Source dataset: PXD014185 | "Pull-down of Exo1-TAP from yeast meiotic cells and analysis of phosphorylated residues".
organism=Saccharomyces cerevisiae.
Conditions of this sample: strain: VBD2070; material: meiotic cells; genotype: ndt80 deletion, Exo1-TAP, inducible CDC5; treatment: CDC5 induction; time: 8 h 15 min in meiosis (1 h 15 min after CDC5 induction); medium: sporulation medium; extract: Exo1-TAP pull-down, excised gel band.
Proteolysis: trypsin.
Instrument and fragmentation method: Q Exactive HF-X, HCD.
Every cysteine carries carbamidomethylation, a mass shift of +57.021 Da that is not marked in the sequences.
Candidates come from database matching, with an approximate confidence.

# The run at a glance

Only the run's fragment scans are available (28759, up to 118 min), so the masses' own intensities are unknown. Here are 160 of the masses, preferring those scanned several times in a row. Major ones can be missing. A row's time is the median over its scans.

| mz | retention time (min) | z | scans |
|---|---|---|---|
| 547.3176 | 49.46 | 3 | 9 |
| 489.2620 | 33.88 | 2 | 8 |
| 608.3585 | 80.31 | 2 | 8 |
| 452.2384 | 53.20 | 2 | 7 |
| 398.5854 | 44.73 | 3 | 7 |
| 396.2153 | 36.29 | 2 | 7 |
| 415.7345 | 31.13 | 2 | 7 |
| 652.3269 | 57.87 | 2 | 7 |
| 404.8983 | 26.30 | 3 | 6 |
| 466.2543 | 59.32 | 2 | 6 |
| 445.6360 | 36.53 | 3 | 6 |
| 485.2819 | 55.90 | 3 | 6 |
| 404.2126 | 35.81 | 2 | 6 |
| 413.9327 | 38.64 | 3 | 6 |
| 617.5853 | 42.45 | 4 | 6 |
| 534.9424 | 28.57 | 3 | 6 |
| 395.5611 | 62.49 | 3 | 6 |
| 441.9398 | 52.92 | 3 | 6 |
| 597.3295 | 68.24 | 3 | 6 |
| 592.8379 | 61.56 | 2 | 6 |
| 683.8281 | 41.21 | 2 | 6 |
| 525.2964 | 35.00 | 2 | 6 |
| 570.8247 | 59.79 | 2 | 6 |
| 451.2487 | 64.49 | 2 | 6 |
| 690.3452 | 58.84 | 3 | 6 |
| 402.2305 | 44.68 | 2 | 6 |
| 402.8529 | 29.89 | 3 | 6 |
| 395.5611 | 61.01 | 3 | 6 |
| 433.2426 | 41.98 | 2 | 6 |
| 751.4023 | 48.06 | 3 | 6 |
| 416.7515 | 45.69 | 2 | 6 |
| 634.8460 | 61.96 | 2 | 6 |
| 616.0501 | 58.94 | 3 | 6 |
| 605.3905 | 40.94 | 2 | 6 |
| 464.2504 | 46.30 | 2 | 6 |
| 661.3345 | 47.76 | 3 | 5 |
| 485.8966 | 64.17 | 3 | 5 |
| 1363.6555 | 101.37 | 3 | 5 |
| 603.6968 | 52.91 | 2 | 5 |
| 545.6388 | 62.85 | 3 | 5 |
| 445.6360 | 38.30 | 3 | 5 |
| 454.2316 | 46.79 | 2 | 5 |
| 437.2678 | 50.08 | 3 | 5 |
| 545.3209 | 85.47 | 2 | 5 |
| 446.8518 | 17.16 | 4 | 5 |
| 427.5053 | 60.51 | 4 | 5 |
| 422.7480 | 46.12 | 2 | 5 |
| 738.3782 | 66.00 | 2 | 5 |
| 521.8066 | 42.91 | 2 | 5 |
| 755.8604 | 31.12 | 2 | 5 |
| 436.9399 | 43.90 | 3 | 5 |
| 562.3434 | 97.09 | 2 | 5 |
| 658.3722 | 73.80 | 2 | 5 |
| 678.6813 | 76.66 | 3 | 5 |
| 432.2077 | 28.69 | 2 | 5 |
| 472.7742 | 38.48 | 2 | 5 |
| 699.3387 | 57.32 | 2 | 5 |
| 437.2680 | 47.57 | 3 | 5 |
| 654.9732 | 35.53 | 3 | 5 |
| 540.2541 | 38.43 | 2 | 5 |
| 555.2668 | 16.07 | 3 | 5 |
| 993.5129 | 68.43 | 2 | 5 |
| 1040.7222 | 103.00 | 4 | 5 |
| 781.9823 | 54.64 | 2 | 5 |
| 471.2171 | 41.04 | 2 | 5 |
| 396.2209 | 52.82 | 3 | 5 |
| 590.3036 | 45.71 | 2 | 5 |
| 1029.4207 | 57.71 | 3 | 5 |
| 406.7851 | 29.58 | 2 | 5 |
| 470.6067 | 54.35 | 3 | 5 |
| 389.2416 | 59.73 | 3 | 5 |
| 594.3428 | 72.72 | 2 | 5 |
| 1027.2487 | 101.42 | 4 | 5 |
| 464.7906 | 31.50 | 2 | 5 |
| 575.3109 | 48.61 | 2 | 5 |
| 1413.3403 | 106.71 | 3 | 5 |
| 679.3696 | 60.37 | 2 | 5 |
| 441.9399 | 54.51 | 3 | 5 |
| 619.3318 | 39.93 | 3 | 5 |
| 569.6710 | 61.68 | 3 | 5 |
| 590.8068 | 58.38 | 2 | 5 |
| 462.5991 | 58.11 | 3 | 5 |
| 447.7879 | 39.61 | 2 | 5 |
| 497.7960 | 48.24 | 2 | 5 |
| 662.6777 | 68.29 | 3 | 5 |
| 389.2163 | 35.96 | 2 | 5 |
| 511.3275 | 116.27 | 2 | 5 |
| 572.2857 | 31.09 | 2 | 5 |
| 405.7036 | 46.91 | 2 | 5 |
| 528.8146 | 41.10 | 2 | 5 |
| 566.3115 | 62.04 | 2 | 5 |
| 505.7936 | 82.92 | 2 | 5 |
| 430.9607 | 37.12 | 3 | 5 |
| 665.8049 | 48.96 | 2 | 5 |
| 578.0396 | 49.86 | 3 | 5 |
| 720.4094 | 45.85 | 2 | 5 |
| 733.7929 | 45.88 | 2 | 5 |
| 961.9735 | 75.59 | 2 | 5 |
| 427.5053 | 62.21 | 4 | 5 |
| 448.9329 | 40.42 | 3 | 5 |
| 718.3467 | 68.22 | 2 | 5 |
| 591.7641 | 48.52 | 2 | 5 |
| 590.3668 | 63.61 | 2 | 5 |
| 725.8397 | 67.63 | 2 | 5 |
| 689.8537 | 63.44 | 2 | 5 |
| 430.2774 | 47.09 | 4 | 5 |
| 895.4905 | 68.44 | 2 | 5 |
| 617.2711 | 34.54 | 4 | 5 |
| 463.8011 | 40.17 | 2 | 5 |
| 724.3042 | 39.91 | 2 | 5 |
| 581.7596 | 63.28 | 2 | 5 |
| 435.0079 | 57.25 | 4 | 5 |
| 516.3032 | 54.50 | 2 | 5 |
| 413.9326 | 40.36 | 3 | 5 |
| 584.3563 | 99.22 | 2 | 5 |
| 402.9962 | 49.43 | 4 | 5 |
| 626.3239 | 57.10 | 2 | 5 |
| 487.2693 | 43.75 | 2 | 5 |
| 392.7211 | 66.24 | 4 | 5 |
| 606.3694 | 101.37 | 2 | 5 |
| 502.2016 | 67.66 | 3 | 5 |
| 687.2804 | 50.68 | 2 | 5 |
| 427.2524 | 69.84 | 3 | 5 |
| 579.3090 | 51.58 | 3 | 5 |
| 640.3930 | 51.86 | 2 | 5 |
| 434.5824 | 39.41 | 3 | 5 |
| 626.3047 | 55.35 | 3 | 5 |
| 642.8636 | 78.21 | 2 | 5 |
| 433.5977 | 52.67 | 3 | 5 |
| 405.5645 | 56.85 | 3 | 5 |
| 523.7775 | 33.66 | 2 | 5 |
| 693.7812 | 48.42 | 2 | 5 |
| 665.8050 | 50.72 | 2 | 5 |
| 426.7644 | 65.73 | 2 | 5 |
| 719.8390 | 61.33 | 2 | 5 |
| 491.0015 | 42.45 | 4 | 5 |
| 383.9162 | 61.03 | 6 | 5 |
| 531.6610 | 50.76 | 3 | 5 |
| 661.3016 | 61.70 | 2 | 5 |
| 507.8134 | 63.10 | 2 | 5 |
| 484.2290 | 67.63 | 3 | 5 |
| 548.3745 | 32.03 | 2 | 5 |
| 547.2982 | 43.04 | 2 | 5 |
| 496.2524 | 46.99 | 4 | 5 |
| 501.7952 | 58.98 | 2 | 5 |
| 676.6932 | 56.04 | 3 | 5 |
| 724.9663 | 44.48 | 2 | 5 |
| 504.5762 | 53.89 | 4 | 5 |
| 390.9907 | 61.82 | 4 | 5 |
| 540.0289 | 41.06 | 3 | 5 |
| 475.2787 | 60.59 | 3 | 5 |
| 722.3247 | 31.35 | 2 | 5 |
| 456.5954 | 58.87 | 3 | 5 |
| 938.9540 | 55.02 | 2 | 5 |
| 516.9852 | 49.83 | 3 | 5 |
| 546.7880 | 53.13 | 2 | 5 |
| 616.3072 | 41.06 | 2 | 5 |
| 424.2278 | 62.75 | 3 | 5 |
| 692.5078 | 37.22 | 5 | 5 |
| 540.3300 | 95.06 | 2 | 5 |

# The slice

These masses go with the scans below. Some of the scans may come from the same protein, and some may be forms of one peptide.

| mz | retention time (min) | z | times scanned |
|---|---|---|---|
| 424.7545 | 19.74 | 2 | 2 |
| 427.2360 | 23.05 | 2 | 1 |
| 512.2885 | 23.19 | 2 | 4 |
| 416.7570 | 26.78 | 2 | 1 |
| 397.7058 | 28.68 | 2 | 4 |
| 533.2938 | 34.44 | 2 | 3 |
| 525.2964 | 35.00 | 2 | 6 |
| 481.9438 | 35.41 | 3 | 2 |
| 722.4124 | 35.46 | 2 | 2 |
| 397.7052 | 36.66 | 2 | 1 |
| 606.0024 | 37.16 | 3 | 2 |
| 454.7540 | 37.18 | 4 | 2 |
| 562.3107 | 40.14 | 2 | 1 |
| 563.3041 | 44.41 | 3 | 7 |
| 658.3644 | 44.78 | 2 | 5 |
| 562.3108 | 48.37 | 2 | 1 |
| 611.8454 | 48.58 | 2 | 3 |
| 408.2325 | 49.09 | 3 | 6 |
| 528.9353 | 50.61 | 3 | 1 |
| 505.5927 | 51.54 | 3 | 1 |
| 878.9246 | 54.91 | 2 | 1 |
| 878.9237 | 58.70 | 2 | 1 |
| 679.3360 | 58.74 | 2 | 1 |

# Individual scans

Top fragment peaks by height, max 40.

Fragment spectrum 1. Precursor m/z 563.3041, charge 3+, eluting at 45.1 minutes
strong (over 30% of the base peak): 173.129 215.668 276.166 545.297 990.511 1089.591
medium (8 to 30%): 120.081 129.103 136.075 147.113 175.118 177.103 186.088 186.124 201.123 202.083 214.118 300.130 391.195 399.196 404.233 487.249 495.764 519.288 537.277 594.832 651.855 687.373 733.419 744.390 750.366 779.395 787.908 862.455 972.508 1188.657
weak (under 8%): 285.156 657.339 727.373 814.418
Best hit: LSNANVVQETLKDTR, 99%
Interpreted peaks: 173.129 = a2; 175.118 = y1; 186.088 = int. NA; 186.124 = int. NV-CO; 201.123 = b2; 202.083 = int. SN; 214.118 = int. NV; 276.166 = y2; 285.156 = int. ANV; 300.130 = int. NAN; 391.195 = y3; 399.196 = int. NANV; 487.249 = y8-NH3²⁺; 495.764 = y8²⁺; 519.288 = y4; 545.297 = y9²⁺; 594.832 = y10²⁺; 651.855 = y11²⁺; 687.373 = y12²⁺; 733.419 = y6; 744.390 = y13²⁺; 779.395 = y14-NH3²⁺; 787.908 = y14²⁺; 862.455 = y7; 972.508 = y8-H2O; 990.511 = y8; 1089.591 = y9; 1188.657 = y10

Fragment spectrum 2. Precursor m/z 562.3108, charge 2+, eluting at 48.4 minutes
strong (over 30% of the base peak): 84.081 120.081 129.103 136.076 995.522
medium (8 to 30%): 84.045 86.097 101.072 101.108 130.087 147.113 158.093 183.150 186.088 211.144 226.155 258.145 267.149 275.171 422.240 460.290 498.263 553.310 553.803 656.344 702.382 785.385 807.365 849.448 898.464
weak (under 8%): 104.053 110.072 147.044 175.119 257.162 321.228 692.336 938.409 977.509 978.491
Best hit: KPIESFFQK, 99%
Interpreted peaks: 84.045 = immonium E-H2O; 84.081 = immonium K-NH3; 86.097 = immonium L/I; 101.072 = immonium Q; 101.108 = a1; 120.081 = immonium F; 129.103 = y1-H2O; 130.087 = y1-NH3; 147.113 = y1; 183.150 = int. PI-CO; 211.144 = int. PI; 226.155 = b2; 257.162 = y2-H2O; 258.145 = y2-NH3; 275.171 = y2; 321.228 = b3-H2O; 422.240 = y3; 498.263 = y8²⁺; 553.310 = precursor-H2O²⁺; 553.803 = precursor-NH3²⁺; 656.344 = y5; 702.382 = b6; 785.385 = y6; 849.448 = b7; 898.464 = y7; 977.509 = b8; 978.491 = y8-NH3; 995.522 = y8

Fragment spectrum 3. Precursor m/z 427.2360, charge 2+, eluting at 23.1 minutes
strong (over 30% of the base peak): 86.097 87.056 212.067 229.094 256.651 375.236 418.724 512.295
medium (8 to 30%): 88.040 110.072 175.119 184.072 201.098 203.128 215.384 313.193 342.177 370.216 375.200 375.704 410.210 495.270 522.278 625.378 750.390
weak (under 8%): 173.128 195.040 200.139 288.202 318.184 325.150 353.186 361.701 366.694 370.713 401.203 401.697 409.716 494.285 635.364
Best hit: NNIHSLR, 99%
Interpreted peaks: 86.097 = immonium L/I; 87.056 = a1; 110.072 = immonium H; 175.119 = y1; 201.098 = a2; 212.067 = b2-NH3; 229.094 = b2; 256.651 = y4²⁺; 288.202 = y2; 313.193 = y5²⁺; 325.150 = b3-NH3; 342.177 = b3; 361.701 = y6-NH3²⁺; 370.216 = y6²⁺; 375.236 = y3; 418.724 = precursor-NH3²⁺; 494.285 = y4-H2O; 495.270 = y4-NH3; 512.295 = y4; 625.378 = y5

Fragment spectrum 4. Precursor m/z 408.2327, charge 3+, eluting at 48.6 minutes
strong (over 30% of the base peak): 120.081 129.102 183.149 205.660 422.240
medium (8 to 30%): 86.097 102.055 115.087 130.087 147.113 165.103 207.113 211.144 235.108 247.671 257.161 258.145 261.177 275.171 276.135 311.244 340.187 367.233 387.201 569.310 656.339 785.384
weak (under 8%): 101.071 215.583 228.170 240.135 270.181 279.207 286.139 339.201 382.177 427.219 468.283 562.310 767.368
Relative to scan 2, the neutral mass is about 99.07 Da heavier. The peaks in common include scan 2's y1, y2, y3, y5 and y6.
Best hit: VKPIESFFQK, 99%
Interpreted peaks: 86.097 = immonium L/I; 101.071 = immonium Q; 102.055 = immonium E; 120.081 = immonium F; 129.102 = y1-H2O; 130.087 = y1-NH3; 147.113 = y1; 207.113 = int. SF-CO; 211.144 = b2-NH3; 228.170 = b2; 235.108 = int. SF; 257.161 = y2-H2O; 258.145 = y2-NH3; 275.171 = y2; 276.135 = int. FQ; 340.187 = int. PIE; 382.177 = int. SFF; 422.240 = y3; 427.219 = int. PIES; 468.283 = int. KPIE; 562.310 = y9²⁺; 569.310 = y4; 656.339 = y5; 767.368 = y6-H2O; 785.384 = y6

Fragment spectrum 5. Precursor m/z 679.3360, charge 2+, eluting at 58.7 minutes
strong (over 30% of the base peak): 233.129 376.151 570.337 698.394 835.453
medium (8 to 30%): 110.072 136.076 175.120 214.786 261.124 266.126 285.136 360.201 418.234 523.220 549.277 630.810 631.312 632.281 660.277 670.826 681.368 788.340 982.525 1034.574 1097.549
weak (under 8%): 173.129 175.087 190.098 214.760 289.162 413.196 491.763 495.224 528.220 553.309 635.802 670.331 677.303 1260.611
Best hit: PYDFHQPLANR, 99%
Interpreted peaks: 110.072 = immonium H; 136.076 = immonium Y; 175.120 = y1; 233.129 = a2; 261.124 = b2; 266.126 = int. HQ; 285.136 = int. FH; 289.162 = y2; 360.201 = y3; 376.151 = b3; 413.196 = int. FHQ; 418.234 = y7²⁺; 491.763 = y8²⁺; 495.224 = a4; 523.220 = b4; 528.220 = int. DFHQ; 549.277 = y9²⁺; 553.309 = y5-NH3; 570.337 = y5; 630.810 = y10²⁺; 631.312 = y10²⁺+i; 632.281 = a5; 660.277 = b5; 670.331 = precursor-H2O²⁺; 670.826 = precursor-NH3²⁺; 681.368 = y6-NH3; 698.394 = y6; 788.340 = b6; 835.453 = y7; 982.525 = y8; 1097.549 = y9; 1260.611 = y10

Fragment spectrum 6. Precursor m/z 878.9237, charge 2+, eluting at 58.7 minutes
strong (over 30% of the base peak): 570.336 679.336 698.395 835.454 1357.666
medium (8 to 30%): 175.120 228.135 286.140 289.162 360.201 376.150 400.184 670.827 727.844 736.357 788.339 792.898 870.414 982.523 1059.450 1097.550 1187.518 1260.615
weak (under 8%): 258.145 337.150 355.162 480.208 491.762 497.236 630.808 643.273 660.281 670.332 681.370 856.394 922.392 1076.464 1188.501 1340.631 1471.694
Against scan 5, this peptide measures about 399.18 Da heavier. Recurring here: scan 5's y5, y6, y7, y8, y8²⁺, y9, y10 and y10²⁺. Moved by the same mass: scan 5's b4 to 922.392 (b8 here), b5 to 1059.450 (b9 here), b6 to 1187.518 (b10 here).
Best hit: GDLNPYDFHQPLANR, 99%
Interpreted peaks: 175.120 = y1; 228.135 = int. LN; 258.145 = a3; 286.140 = b3; 289.162 = y2; 360.201 = y3; 376.150 = int. PYD; 400.184 = b4; 480.208 = b5-NH3; 491.762 = y8²⁺; 497.236 = b5; 570.336 = y5; 630.808 = y10²⁺; 643.273 = b6-NH3; 660.281 = int. PYDFH; 670.332 = y11-H2O²⁺; 670.827 = y11-NH3²⁺; 679.336 = y11²⁺; 681.370 = y6-NH3; 698.395 = y6; 727.844 = y12-NH3²⁺; 736.357 = y12²⁺; 788.339 = int. PYDFHQ; 792.898 = y13²⁺; 835.454 = y7; 870.414 = precursor-NH3²⁺; 922.392 = b8; 982.523 = y8; 1059.450 = b9; 1097.550 = y9; 1187.518 = b10; 1260.615 = y10; 1340.631 = y11-NH3; 1357.666 = y11; 1471.694 = y12

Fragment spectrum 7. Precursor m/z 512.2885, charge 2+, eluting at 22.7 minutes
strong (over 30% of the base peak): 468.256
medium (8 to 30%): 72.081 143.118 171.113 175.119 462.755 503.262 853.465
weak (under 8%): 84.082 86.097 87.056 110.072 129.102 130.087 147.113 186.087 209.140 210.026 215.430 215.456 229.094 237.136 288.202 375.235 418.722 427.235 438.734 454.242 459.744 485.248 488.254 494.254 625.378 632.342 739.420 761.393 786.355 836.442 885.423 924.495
Relative to scan 3, this peptide measures about 170.11 Da heavier. The peaks in common include scan 3's y1, y2, y3 and y5.
Best hit: VANNIHSLR, 99%
Interpreted peaks: 72.081 = immonium V; 86.097 = immonium L/I; 87.056 = immonium N; 110.072 = immonium H; 143.118 = a2; 171.113 = b2; 175.119 = y1; 288.202 = y2; 375.235 = y3; 418.722 = y7-NH3²⁺; 427.235 = y7²⁺; 454.242 = y8-NH3²⁺; 462.755 = y8²⁺; 625.378 = y5; 739.420 = y6; 836.442 = y7-NH3; 853.465 = y7; 924.495 = y8

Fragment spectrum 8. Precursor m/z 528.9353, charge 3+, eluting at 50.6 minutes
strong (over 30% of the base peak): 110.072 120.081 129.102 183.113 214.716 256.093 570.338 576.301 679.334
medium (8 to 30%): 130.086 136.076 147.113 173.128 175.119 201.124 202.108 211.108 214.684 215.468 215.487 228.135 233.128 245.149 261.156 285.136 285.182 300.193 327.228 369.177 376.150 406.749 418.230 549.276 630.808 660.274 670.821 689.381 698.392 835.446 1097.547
Relative to scan 6, the neutral mass is about 172.05 Da lighter. Recurring here: that scan's y1, y5, y6, y7, y9, y10²⁺ and y11²⁺. Moved by the same mass: scan 6's b4 to 228.135 (b2 here).
Best hit: LNPYDFHQPLANR, 99%
Interpreted peaks: 110.072 = immonium H; 120.081 = immonium F; 136.076 = immonium Y; 175.119 = y1; 211.108 = b2-NH3; 228.135 = b2; 285.136 = int. FH; 376.150 = int. PYD; 418.230 = y7²⁺; 549.276 = y9²⁺; 570.338 = y5; 630.808 = y10²⁺; 660.274 = int. PYDFH; 670.821 = y11-NH3²⁺; 679.334 = y11²⁺; 698.392 = y6; 835.446 = y7; 1097.547 = y9

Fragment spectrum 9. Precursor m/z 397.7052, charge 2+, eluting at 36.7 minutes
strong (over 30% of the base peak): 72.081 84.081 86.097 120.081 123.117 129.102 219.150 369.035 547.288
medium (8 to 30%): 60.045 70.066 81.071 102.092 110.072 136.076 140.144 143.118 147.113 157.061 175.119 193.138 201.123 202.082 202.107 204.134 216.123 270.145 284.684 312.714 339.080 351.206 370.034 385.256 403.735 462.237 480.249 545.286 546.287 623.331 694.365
Best hit: SNIEFGK, 98%
Interpreted peaks: 60.045 = a1; 84.081 = immonium K-NH3; 86.097 = immonium L/I; 120.081 = immonium F; 129.102 = y1-H2O; 147.113 = y1; 202.082 = b2; 204.134 = y2; 351.206 = y3; 462.237 = y4-H2O; 480.249 = y4

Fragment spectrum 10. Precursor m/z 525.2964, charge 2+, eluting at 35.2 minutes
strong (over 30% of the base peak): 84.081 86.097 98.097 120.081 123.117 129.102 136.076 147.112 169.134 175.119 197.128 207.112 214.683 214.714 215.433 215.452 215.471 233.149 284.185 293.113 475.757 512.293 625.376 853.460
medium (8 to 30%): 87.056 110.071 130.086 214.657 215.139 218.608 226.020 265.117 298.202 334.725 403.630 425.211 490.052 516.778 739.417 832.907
Against scan 7, this peptide measures about 26.02 Da heavier. The peaks in common include that scan's y1, y5, y6 and y7. Shifted by that mass: that scan's b2 to 197.128.
Best hit: [Delta:H(2)C(2)]-VANNIHSLR, 50%
Interpreted peaks: 86.097 = immonium L/I; 87.056 = immonium N; 98.097 = a1; 110.071 = immonium H; 169.134 = a2; 175.119 = y1; 197.128 = b2; 425.211 = b4; 512.293 = y4; 516.778 = precursor-NH3²⁺; 625.376 = y5; 739.417 = y6; 853.460 = y7

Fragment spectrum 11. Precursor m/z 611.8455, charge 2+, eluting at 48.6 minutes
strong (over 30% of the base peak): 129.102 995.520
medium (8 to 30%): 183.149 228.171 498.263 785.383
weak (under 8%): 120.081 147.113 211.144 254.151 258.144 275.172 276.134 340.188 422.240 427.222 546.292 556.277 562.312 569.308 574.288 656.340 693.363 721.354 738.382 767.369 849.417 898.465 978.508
Same neutral mass as scan 4, in a different charge state and at about the same time. Recurring here: that scan's b2, y1, y2, y3, y4, y5, y6 and y9²⁺.
Best hit: VKPIESFFQK, 99%
Interpreted peaks: 120.081 = immonium F; 129.102 = y1-H2O; 147.113 = y1; 211.144 = b2-NH3; 228.171 = b2; 258.144 = y2-NH3; 275.172 = y2; 276.134 = int. FQ; 340.188 = int. PIE; 422.240 = y3; 427.222 = int. PIES; 498.263 = y8²⁺; 562.312 = y9²⁺; 569.308 = y4; 574.288 = int. PIESF; 656.340 = y5; 721.354 = int. PIESFF; 767.369 = y6-H2O; 785.383 = y6; 898.465 = y7; 995.520 = y8

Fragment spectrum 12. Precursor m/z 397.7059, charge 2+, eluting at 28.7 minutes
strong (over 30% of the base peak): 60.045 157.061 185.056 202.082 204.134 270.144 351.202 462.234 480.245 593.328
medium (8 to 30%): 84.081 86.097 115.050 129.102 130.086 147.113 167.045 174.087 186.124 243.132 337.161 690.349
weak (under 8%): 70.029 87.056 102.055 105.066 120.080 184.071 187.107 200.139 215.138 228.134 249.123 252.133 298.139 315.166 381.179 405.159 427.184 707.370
The same precursor as scan 9, but 8 min earlier. The peaks in common include that scan's b2, y1, y2, y3 and y4.
Best hit: SNIEFGK, 99%
Interpreted peaks: 60.045 = a1; 84.081 = immonium K-NH3; 86.097 = immonium L/I; 87.056 = immonium N; 102.055 = immonium E; 120.080 = immonium F; 129.102 = y1-H2O; 130.086 = y1-NH3; 147.113 = y1; 174.087 = a2; 184.071 = b2-H2O; 185.056 = b2-NH3; 186.124 = y2-H2O; 187.107 = y2-NH3; 200.139 = int. NI-CO; 202.082 = b2; 204.134 = y2; 215.138 = int. IE-CO; 228.134 = int. NI; 243.132 = int. IE; 298.139 = b3-NH3; 315.166 = b3; 351.202 = y3; 427.184 = b4-NH3; 462.234 = y4-H2O; 480.245 = y4; 593.328 = y5; 690.349 = y6-NH3; 707.370 = y6

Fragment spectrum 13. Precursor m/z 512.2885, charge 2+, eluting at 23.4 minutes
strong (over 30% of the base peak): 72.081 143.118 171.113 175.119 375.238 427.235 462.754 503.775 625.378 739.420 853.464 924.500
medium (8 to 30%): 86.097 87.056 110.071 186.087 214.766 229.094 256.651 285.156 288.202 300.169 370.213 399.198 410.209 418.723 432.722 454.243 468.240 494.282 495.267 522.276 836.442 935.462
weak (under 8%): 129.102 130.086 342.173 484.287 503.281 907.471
Same precursor as scan 7. The peaks in common include scan 7's y2, y3, y5, y6, y7, y7²⁺, y8 and y8²⁺.
Best hit: VANNIHSLR, 99%
Interpreted peaks: 72.081 = immonium V; 86.097 = immonium L/I; 87.056 = immonium N; 110.071 = immonium H; 143.118 = a2; 171.113 = b2; 175.119 = y1; 186.087 = int. AN; 229.094 = int. NN; 256.651 = y4²⁺; 285.156 = b3; 288.202 = y2; 370.213 = y6²⁺; 375.238 = y3; 399.198 = b4; 418.723 = y7-NH3²⁺; 427.235 = y7²⁺; 454.243 = y8-NH3²⁺; 462.754 = y8²⁺; 494.282 = y4-H2O; 495.267 = y4-NH3; 503.281 = precursor-H2O²⁺; 503.775 = precursor-NH3²⁺; 625.378 = y5; 739.420 = y6; 836.442 = y7-NH3; 853.464 = y7; 907.471 = y8-NH3; 924.500 = y8

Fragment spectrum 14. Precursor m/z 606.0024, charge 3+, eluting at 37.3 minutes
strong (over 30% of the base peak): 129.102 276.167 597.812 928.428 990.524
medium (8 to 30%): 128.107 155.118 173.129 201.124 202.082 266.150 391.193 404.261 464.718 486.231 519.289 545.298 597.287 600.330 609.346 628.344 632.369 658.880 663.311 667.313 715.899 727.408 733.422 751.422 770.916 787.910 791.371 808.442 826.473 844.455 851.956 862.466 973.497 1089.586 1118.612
Compared with scan 1, this peptide measures about 128.09 Da heavier. The peaks in common include that scan's y3, y4, y6, y7, y8, y9, y9²⁺ and y14²⁺.
Best hit: KLSNANVVQETLKDTR, 99%
Interpreted peaks: 173.129 = int. LS-CO; 201.124 = int. LS; 202.082 = int. SN; 276.167 = y2; 391.193 = y3; 519.289 = y4; 545.298 = y9²⁺; 600.330 = precursor-NH3³⁺; 628.344 = b6; 632.369 = y5; 727.408 = b7; 733.422 = y6; 770.916 = b14²⁺; 787.910 = y14²⁺; 826.473 = b8; 844.455 = y15²⁺; 862.466 = y7; 973.497 = y8-NH3; 990.524 = y8; 1089.586 = y9

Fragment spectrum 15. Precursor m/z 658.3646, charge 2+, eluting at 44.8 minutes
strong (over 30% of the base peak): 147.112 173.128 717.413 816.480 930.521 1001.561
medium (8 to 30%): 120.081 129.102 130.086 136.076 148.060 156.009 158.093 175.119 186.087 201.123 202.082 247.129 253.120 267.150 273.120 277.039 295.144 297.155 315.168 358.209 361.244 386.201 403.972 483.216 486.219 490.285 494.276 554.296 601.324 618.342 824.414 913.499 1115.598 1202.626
Compared with scan 1, this peptide measures about 372.18 Da lighter. Recurring here: that scan's b2. Moved by the same mass: that scan's y4 to 147.112 (y1 here), y6 to 361.244 (y3 here), y7 to 490.285 (y4 here), y8 to 618.342 (y5 here), y9 to 717.413 (y6 here).
Best hit: LSNANVVQETLK, 99%
Interpreted peaks: 129.102 = y1-H2O; 130.086 = y1-NH3; 147.112 = y1; 158.093 = int. NA-CO; 173.128 = a2; 186.087 = int. NA; 201.123 = b2; 202.082 = int. SN; 273.120 = int. SNA; 297.155 = b3-H2O; 315.168 = b3; 358.209 = a4; 361.244 = y3; 386.201 = b4; 483.216 = b5-NH3; 490.285 = y4; 601.324 = y5-NH3; 618.342 = y5; 717.413 = y6; 816.480 = y7; 913.499 = y8-NH3; 930.521 = y8; 1001.561 = y9; 1115.598 = y10; 1202.626 = y11

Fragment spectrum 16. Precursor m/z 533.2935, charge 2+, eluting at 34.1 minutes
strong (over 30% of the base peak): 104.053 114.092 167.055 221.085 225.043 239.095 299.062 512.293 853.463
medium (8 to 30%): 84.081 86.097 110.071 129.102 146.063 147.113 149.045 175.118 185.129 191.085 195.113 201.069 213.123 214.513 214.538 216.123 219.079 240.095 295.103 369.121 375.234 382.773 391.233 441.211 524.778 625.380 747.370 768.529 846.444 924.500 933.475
Against scan 7, the neutral mass is about 42.01 Da heavier. Recurring here: that scan's y1, y3, y5, y7 and y8. Shifted by that mass: that scan's b2 to 213.123.
Best hit: [Acetyl]-VANNIHSLR, 85%
Interpreted peaks: 86.097 = immonium L/I; 110.071 = immonium H; 114.092 = a1; 175.118 = y1; 185.129 = a2; 195.113 = b2-H2O; 213.123 = b2; 375.234 = y3; 441.211 = b4; 512.293 = y4; 524.778 = precursor-NH3²⁺; 625.380 = y5; 853.463 = y7; 924.500 = y8

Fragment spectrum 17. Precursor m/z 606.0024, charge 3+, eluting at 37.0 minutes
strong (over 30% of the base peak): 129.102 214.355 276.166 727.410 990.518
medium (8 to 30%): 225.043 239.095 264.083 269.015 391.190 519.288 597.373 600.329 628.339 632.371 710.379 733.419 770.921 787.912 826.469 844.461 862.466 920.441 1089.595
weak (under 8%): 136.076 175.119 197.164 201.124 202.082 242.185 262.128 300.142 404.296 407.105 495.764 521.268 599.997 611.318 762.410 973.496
The same precursor as scan 14 and at about the same time. Recurring here: that scan's y4, y5, y6, y7, y8, y9, y14²⁺ and y15²⁺.
Best hit: KLSNANVVQETLKDTR, 99%
Interpreted peaks: 175.119 = y1; 201.124 = int. LS; 202.082 = int. SN; 242.185 = b2; 276.166 = y2; 391.190 = y3; 495.764 = y8²⁺; 519.288 = y4; 599.997 = precursor-H2O³⁺; 600.329 = precursor-NH3³⁺; 611.318 = b6-NH3; 628.339 = b6; 632.371 = y5; 710.379 = b7-NH3; 727.410 = b7; 733.419 = y6; 762.410 = b14-NH3²⁺; 770.921 = b14²⁺; 787.912 = y14²⁺; 826.469 = b8; 844.461 = y15²⁺; 862.466 = y7; 973.496 = y8-NH3; 990.518 = y8; 1089.595 = y9

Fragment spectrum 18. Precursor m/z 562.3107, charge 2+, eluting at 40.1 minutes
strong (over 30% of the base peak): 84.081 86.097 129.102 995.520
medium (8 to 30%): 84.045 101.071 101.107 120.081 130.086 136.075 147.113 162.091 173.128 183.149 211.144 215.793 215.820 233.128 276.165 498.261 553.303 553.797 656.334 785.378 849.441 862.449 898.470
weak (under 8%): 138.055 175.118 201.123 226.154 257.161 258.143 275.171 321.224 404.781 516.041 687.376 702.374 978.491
Same precursor as scan 2, but 8 min earlier. The peaks in common include scan 2's b7, y1, y2, y5, y6, y7, y8 and y8²⁺.
Best hit: KPIESFFQK, 99%
Interpreted peaks: 84.045 = immonium E-H2O; 84.081 = immonium K-NH3; 86.097 = immonium L/I; 101.071 = immonium Q; 101.107 = a1; 120.081 = immonium F; 129.102 = y1-H2O; 130.086 = y1-NH3; 147.113 = y1; 183.149 = int. PI-CO; 211.144 = int. PI; 226.154 = b2; 257.161 = y2-H2O; 258.143 = y2-NH3; 275.171 = y2; 321.224 = b3-H2O; 498.261 = y8²⁺; 553.303 = precursor-H2O²⁺; 553.797 = precursor-NH3²⁺; 656.334 = y5; 702.374 = b6; 785.378 = y6; 849.441 = b7; 898.470 = y7; 978.491 = y8-NH3; 995.520 = y8

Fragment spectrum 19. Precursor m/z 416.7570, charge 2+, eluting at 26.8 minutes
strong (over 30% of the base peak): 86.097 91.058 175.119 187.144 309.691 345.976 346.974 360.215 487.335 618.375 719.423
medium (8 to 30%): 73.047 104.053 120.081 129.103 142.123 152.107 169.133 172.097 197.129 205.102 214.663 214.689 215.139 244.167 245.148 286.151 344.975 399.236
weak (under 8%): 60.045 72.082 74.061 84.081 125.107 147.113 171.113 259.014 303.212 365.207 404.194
Best hit: LTMAIKR, 95%
Interpreted peaks: 74.061 = immonium T; 84.081 = immonium K-NH3; 86.097 = immonium L/I; 104.053 = immonium M; 175.119 = y1; 187.144 = a2; 197.129 = b2-H2O; 215.139 = b2; 303.212 = y2; 309.691 = y5²⁺; 360.215 = y6²⁺; 487.335 = y4; 618.375 = y5; 719.423 = y6

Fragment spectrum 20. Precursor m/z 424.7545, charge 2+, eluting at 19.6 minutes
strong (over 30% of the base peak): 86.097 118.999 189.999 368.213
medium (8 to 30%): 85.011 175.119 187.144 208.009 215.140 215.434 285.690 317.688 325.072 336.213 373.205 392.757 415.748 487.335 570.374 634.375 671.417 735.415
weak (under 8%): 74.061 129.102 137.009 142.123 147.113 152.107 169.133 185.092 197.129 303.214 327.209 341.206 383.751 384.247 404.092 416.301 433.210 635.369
Compared with scan 19, the neutral mass is about 16.00 Da heavier. The peaks in common include scan 19's b2, y1, y2 and y4. Shifted by that mass, divided by the ion's charge: that scan's y5 to 634.375, y5²⁺ to 317.688, y6 to 735.415, y6²⁺ to 368.213.
Best hit: LTM[Oxidation]AIKR, 99%
Interpreted peaks: 74.061 = immonium T; 86.097 = immonium L/I; 175.119 = y1; 187.144 = a2; 197.129 = b2-H2O; 215.140 = b2; 285.690 = y5-CH4SO²⁺; 303.214 = y2; 317.688 = y5²⁺; 336.213 = y6-CH4SO²⁺; 368.213 = y6²⁺; 392.757 = precursor-CH4SO²⁺; 415.748 = precursor-H2O²⁺; 416.301 = y3; 433.210 = b4; 487.335 = y4; 570.374 = y5-CH4SO; 634.375 = y5; 671.417 = y6-CH4SO; 735.415 = y6

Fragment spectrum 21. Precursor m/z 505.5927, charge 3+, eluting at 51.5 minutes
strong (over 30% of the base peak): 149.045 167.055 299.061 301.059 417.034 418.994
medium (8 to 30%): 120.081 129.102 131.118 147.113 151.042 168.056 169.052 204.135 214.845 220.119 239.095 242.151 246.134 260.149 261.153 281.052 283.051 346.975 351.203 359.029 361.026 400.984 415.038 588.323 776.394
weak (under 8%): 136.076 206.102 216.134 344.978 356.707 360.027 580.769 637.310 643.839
Relative to scan 12, the neutral mass is about 720.36 Da heavier. Recurring here: that scan's y1, y2 and y3.
Best hit: LQLASKS[Phospho]NIEFGK, 65%; else LQLAS[Phospho]KSNIEFGK, 15%
Positional isomers that this scan does not fully resolve.
Interpreted peaks, assuming the first: 120.081 = immonium F; 129.102 = y1-H2O; 147.113 = y1; 204.135 = y2; 242.151 = b2; 351.203 = y3; 580.769 = y10²⁺; 588.323 = y11-H3PO4²⁺; 637.310 = y11²⁺; 776.394 = y7-H3PO4

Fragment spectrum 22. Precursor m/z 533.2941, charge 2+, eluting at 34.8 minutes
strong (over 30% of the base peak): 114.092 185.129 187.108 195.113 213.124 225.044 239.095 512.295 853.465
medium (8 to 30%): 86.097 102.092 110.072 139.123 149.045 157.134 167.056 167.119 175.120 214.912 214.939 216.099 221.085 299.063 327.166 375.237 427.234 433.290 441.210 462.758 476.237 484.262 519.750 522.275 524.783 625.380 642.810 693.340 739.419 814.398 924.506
The same precursor as scan 16. The peaks in common include that scan's b2, b4, y1, y3, y4, y5, y7 and y8.
Best hit: [Acetyl]-VANNIHSLR, 85%
Interpreted peaks: 86.097 = immonium L/I; 110.072 = immonium H; 114.092 = a1; 175.120 = y1; 185.129 = a2; 195.113 = b2-H2O; 213.124 = b2; 327.166 = b3; 375.237 = y3; 427.234 = y7²⁺; 441.210 = b4; 462.758 = y8²⁺; 512.295 = y4; 524.783 = precursor-NH3²⁺; 625.380 = y5; 739.419 = y6; 853.465 = y7; 924.506 = y8

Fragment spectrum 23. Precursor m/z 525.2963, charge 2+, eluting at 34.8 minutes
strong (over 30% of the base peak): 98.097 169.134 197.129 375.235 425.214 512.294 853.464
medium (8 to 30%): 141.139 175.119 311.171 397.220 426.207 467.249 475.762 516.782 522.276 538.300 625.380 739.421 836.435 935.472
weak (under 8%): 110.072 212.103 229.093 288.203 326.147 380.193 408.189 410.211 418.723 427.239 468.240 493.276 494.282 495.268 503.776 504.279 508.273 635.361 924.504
Compared with scan 7, the neutral mass is about 26.02 Da heavier. Shared peaks include that scan's y1, y2, y3, y5, y6, y7, y7²⁺ and y8. Shifted by that mass: that scan's b2 to 197.129.
Best hit: [Delta:H(2)C(2)]-VANNIHSLR, 85%
Interpreted peaks: 98.097 = a1; 110.072 = immonium H; 169.134 = a2; 175.119 = y1; 197.129 = b2; 229.093 = int. NN; 288.203 = y2; 311.171 = b3; 375.235 = y3; 397.220 = a4; 408.189 = b4-NH3; 418.723 = y7-NH3²⁺; 425.214 = b4; 427.239 = y7²⁺; 494.282 = y4-H2O; 495.268 = y4-NH3; 512.294 = y4; 516.782 = precursor-NH3²⁺; 538.300 = b5; 625.380 = y5; 739.421 = y6; 836.435 = y7-NH3; 853.464 = y7; 924.504 = y8

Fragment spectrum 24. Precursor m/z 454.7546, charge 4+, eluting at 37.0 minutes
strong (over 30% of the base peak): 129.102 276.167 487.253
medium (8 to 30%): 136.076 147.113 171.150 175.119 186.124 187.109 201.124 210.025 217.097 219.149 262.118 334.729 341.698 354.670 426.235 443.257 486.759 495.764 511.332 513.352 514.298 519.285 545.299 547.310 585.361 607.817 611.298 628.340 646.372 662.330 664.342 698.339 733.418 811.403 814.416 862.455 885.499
The same neutral mass as scan 14, at another charge and at about the same time. The peaks in common include scan 14's b6, y2, y4, y6, y7 and y9²⁺.
Best hit: KLSNANVVQETLKDTR, 99%
Interpreted peaks: 175.119 = y1; 201.124 = int. LS; 276.167 = y2; 426.235 = b4-NH3; 443.257 = b4; 486.759 = y8-H2O²⁺; 487.253 = y8-NH3²⁺; 495.764 = y8²⁺; 514.298 = b5; 519.285 = y4; 545.299 = y9²⁺; 628.340 = b6; 733.418 = y6; 862.455 = y7

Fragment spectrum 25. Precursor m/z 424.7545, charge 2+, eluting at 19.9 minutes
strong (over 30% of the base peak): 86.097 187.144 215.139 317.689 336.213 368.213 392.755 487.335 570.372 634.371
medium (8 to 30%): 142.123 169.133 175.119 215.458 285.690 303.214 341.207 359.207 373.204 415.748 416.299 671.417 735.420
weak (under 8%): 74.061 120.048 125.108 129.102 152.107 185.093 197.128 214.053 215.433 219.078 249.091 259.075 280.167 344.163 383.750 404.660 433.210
Same precursor as scan 20 and at about the same time. Recurring here: scan 20's y1, y2, y3, y4, y5, y5²⁺, y6 and y6²⁺.
Best hit: LTM[Oxidation]AIKR, 99%
Interpreted peaks: 74.061 = immonium T; 86.097 = immonium L/I; 175.119 = y1; 187.144 = a2; 197.128 = b2-H2O; 215.139 = b2; 219.078 = int. M[Oxidation]A; 249.091 = int. TM[Oxidation]; 285.690 = y5-CH4SO²⁺; 303.214 = y2; 317.689 = y5²⁺; 336.213 = y6-CH4SO²⁺; 344.163 = b3-H2O; 359.207 = y6-H2O²⁺; 368.213 = y6²⁺; 392.755 = precursor-CH4SO²⁺; 415.748 = precursor-H2O²⁺; 416.299 = y3; 433.210 = b4; 487.335 = y4; 570.372 = y5-CH4SO; 634.371 = y5; 671.417 = y6-CH4SO; 735.420 = y6

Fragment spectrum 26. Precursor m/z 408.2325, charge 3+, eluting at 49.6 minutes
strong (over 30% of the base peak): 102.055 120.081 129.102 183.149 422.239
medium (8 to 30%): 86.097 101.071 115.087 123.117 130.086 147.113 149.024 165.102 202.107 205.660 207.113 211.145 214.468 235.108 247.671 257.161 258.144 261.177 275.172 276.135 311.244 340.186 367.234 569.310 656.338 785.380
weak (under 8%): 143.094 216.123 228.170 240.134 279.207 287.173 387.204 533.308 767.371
Same precursor as scan 4. Shared peaks include scan 4's b2, y1, y2, y3, y4, y5 and y6.
Best hit: VKPIESFFQK, 99%
Interpreted peaks: 86.097 = immonium L/I; 101.071 = immonium Q; 102.055 = immonium E; 120.081 = immonium F; 129.102 = y1-H2O; 130.086 = y1-NH3; 147.113 = y1; 207.113 = int. SF-CO; 211.145 = b2-NH3; 228.170 = b2; 235.108 = int. SF; 257.161 = y2-H2O; 258.144 = y2-NH3; 275.172 = y2; 276.135 = int. FQ; 340.186 = int. PIE; 422.239 = y3; 569.310 = y4; 656.338 = y5; 767.371 = y6-H2O; 785.380 = y6

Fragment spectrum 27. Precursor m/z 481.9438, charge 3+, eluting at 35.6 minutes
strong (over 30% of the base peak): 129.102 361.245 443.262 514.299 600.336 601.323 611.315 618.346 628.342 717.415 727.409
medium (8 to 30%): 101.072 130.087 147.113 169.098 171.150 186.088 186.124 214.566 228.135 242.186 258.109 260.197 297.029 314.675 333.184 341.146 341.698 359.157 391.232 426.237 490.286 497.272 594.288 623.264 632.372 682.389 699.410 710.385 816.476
Compared with scan 15, the neutral mass is about 128.09 Da heavier. Recurring here: that scan's y1, y3, y4, y5, y6 and y7. Shifted by that mass: scan 15's b3 to 443.262 (b4 here), b4 to 514.299 (b5 here).
Best hit: KLSNANVVQETLK, 99%
Interpreted peaks: 101.072 = immonium Q; 129.102 = y1-H2O; 130.087 = y1-NH3; 147.113 = y1; 186.088 = int. NA; 228.135 = int. VQ; 242.186 = b2; 258.109 = int. QE; 260.197 = y2; 314.675 = b6²⁺; 341.146 = int. QET-H2O; 359.157 = int. QET; 361.245 = y3; 426.237 = b4-NH3; 443.262 = b4; 490.286 = y4; 497.272 = b5-NH3; 514.299 = b5; 600.336 = y5-H2O; 601.323 = y5-NH3; 611.315 = b6-NH3; 618.346 = y5; 628.342 = b6; 699.410 = y6-H2O; 710.385 = b7-NH3; 717.415 = y6; 727.409 = b7; 816.476 = y7

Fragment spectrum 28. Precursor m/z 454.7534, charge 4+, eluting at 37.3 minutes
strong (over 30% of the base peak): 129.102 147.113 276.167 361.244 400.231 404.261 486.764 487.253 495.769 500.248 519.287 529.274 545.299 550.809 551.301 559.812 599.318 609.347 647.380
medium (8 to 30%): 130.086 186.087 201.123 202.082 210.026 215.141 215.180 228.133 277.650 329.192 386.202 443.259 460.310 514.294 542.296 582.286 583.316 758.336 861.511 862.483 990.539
Same neutral mass and time as scan 14, whose y2, y4, y7, y8 and y9²⁺ are here too. So it is probably the same peptide, though this scan can't settle it alone.
Best hit: no reliable match
Seems to contain ions of: RTAAENDFVTLK, charge 3, m/z 455.58; its peaks: 147.113 = y1; 329.192 = b3; 361.244 = y3; 400.231 = b4; 460.310 = y4; 529.274 = b5

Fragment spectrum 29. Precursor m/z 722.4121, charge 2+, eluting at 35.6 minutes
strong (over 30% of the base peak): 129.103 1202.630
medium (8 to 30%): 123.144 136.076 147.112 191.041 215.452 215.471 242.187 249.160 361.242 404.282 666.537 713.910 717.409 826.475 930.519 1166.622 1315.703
Same neutral mass as scan 27, at another charge and at about the same time. The peaks in common include scan 27's b2, y1, y3 and y6.
Best hit: KLSNANVVQETLK, 99%
Interpreted peaks: 129.103 = y1-H2O; 147.112 = y1; 242.187 = b2; 361.242 = y3; 717.409 = y6; 826.475 = b8; 930.519 = y8; 1166.622 = b11-H2O; 1202.630 = y11; 1315.703 = y12

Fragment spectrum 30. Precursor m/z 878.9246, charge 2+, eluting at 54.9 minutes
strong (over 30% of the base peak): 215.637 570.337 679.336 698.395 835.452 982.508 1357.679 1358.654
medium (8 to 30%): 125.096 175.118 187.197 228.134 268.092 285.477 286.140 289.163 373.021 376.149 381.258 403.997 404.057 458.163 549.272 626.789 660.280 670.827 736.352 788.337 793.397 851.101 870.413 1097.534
The same precursor as scan 6, but 4 min earlier. Recurring here: scan 6's y5, y6, y7, y8, y9, y11, y11²⁺ and y12²⁺.
Best hit: GDLNPYDFHQPLANR, 99%
Interpreted peaks: 175.118 = y1; 228.134 = int. LN; 286.140 = b3; 289.163 = y2; 376.149 = int. PYD; 549.272 = y9²⁺; 570.337 = y5; 660.280 = int. PYDFH; 670.827 = y11-NH3²⁺; 679.336 = y11²⁺; 698.395 = y6; 736.352 = y12²⁺; 788.337 = int. PYDFHQ; 835.452 = y7; 870.413 = precursor-NH3²⁺; 982.508 = y8; 1097.534 = y9; 1357.679 = y11

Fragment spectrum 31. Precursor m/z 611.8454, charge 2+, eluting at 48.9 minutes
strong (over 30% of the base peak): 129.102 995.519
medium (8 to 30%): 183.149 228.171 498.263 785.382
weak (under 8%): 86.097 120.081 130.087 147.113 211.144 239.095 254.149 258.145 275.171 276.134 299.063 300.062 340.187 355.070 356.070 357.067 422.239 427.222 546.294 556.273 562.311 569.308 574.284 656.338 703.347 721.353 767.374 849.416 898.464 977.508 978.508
Same neutral mass as scan 4, in a different charge state and at about the same time. Shared peaks include scan 4's b2, y1, y2, y3, y4, y5, y6 and y9²⁺.
Best hit: VKPIESFFQK, 99%
Interpreted peaks: 86.097 = immonium L/I; 120.081 = immonium F; 129.102 = y1-H2O; 130.087 = y1-NH3; 147.113 = y1; 211.144 = b2-NH3; 228.171 = b2; 258.145 = y2-NH3; 275.171 = y2; 276.134 = int. FQ; 340.187 = int. PIE; 422.239 = y3; 427.222 = int. PIES; 498.263 = y8²⁺; 562.311 = y9²⁺; 569.308 = y4; 574.284 = int. PIESF; 656.338 = y5; 721.353 = int. PIESFF; 767.374 = y6-H2O; 785.382 = y6; 898.464 = y7; 977.508 = y8-H2O; 978.508 = y8-H2O+i; 995.519 = y8

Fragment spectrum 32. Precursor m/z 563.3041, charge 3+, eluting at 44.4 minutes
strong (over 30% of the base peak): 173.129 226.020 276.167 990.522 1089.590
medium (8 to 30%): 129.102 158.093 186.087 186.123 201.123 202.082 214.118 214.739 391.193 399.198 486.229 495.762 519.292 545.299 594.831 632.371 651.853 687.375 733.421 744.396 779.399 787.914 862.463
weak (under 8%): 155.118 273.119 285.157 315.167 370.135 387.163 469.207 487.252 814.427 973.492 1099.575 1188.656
The same precursor as scan 1. Recurring here: that scan's y9, y9²⁺, y10, y10²⁺, y11²⁺, y12²⁺, y13²⁺ and y14²⁺.
Best hit: LSNANVVQETLKDTR, 99%
Interpreted peaks: 158.093 = y1-NH3; 173.129 = a2; 186.087 = int. NA; 186.123 = int. NV-CO; 201.123 = b2; 202.082 = int. SN; 214.118 = int. NV; 273.119 = int. SNA; 276.167 = y2; 285.157 = int. ANV; 315.167 = b3; 387.163 = int. SNAN; 391.193 = y3; 399.198 = int. NANV; 487.252 = y8-NH3²⁺; 495.762 = y8²⁺; 519.292 = y4; 545.299 = y9²⁺; 594.831 = y10²⁺; 632.371 = y5; 651.853 = y11²⁺; 687.375 = y12²⁺; 733.421 = y6; 744.396 = y13²⁺; 779.399 = y14-NH3²⁺; 787.914 = y14²⁺; 862.463 = y7; 973.492 = y8-NH3; 990.522 = y8; 1089.590 = y9; 1188.656 = y10

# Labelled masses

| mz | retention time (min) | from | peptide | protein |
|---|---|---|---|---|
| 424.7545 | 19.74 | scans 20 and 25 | LTM[Oxidation]AIKR | EXO1 |
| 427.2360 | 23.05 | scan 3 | NNIHSLR | EXO1 |
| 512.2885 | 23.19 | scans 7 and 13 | VANNIHSLR | EXO1 |
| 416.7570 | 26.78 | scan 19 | LTMAIKR | EXO1 |
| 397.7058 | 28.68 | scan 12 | SNIEFGK | EXO1 |
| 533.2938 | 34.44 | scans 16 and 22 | [Acetyl]-VANNIHSLR | EXO1 |
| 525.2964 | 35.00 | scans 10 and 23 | [Delta:H(2)C(2)]-VANNIHSLR | EXO1 |
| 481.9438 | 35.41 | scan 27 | KLSNANVVQETLK | EXO1 |
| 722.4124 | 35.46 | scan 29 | KLSNANVVQETLK | EXO1 |
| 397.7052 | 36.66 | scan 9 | SNIEFGK | EXO1 |
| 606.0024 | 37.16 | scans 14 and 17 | KLSNANVVQETLKDTR | EXO1 |
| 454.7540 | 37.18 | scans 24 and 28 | KLSNANVVQETLKDTR | EXO1 |
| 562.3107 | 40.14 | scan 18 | KPIESFFQK | EXO1 |
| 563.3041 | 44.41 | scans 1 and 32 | LSNANVVQETLKDTR | EXO1 |
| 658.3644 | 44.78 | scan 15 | LSNANVVQETLK | EXO1 |
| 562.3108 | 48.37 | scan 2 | KPIESFFQK | EXO1 |
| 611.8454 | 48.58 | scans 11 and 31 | VKPIESFFQK | EXO1 |
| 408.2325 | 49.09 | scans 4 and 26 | VKPIESFFQK | EXO1 |
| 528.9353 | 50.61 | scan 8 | LNPYDFHQPLANR | EXO1 |
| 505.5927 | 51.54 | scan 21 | LQLASKS[Phospho]NIEFGK (uncertain) | EXO1, if the peptide is right |
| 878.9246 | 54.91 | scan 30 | GDLNPYDFHQPLANR | EXO1 |
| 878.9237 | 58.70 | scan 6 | GDLNPYDFHQPLANR | EXO1 |
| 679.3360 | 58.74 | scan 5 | PYDFHQPLANR | EXO1 |

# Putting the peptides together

- Scans 1, 2, 3, 4, 5, 6, 7, 8, 9, 11, 12, 13, 14, 15, 16, 17, 18, 19, 20, 22, 23, 24, 25, 26, 27, 29, 30, 31 and 32: 13 peptides of Exodeoxyribonuclease 1 (EXO1, P39875). These scans cover residues 348-362, 372-378, 388-397, 407-415, 421-427 and 429-444 of its 702 residues. Scans 10 and 21 may belong here too.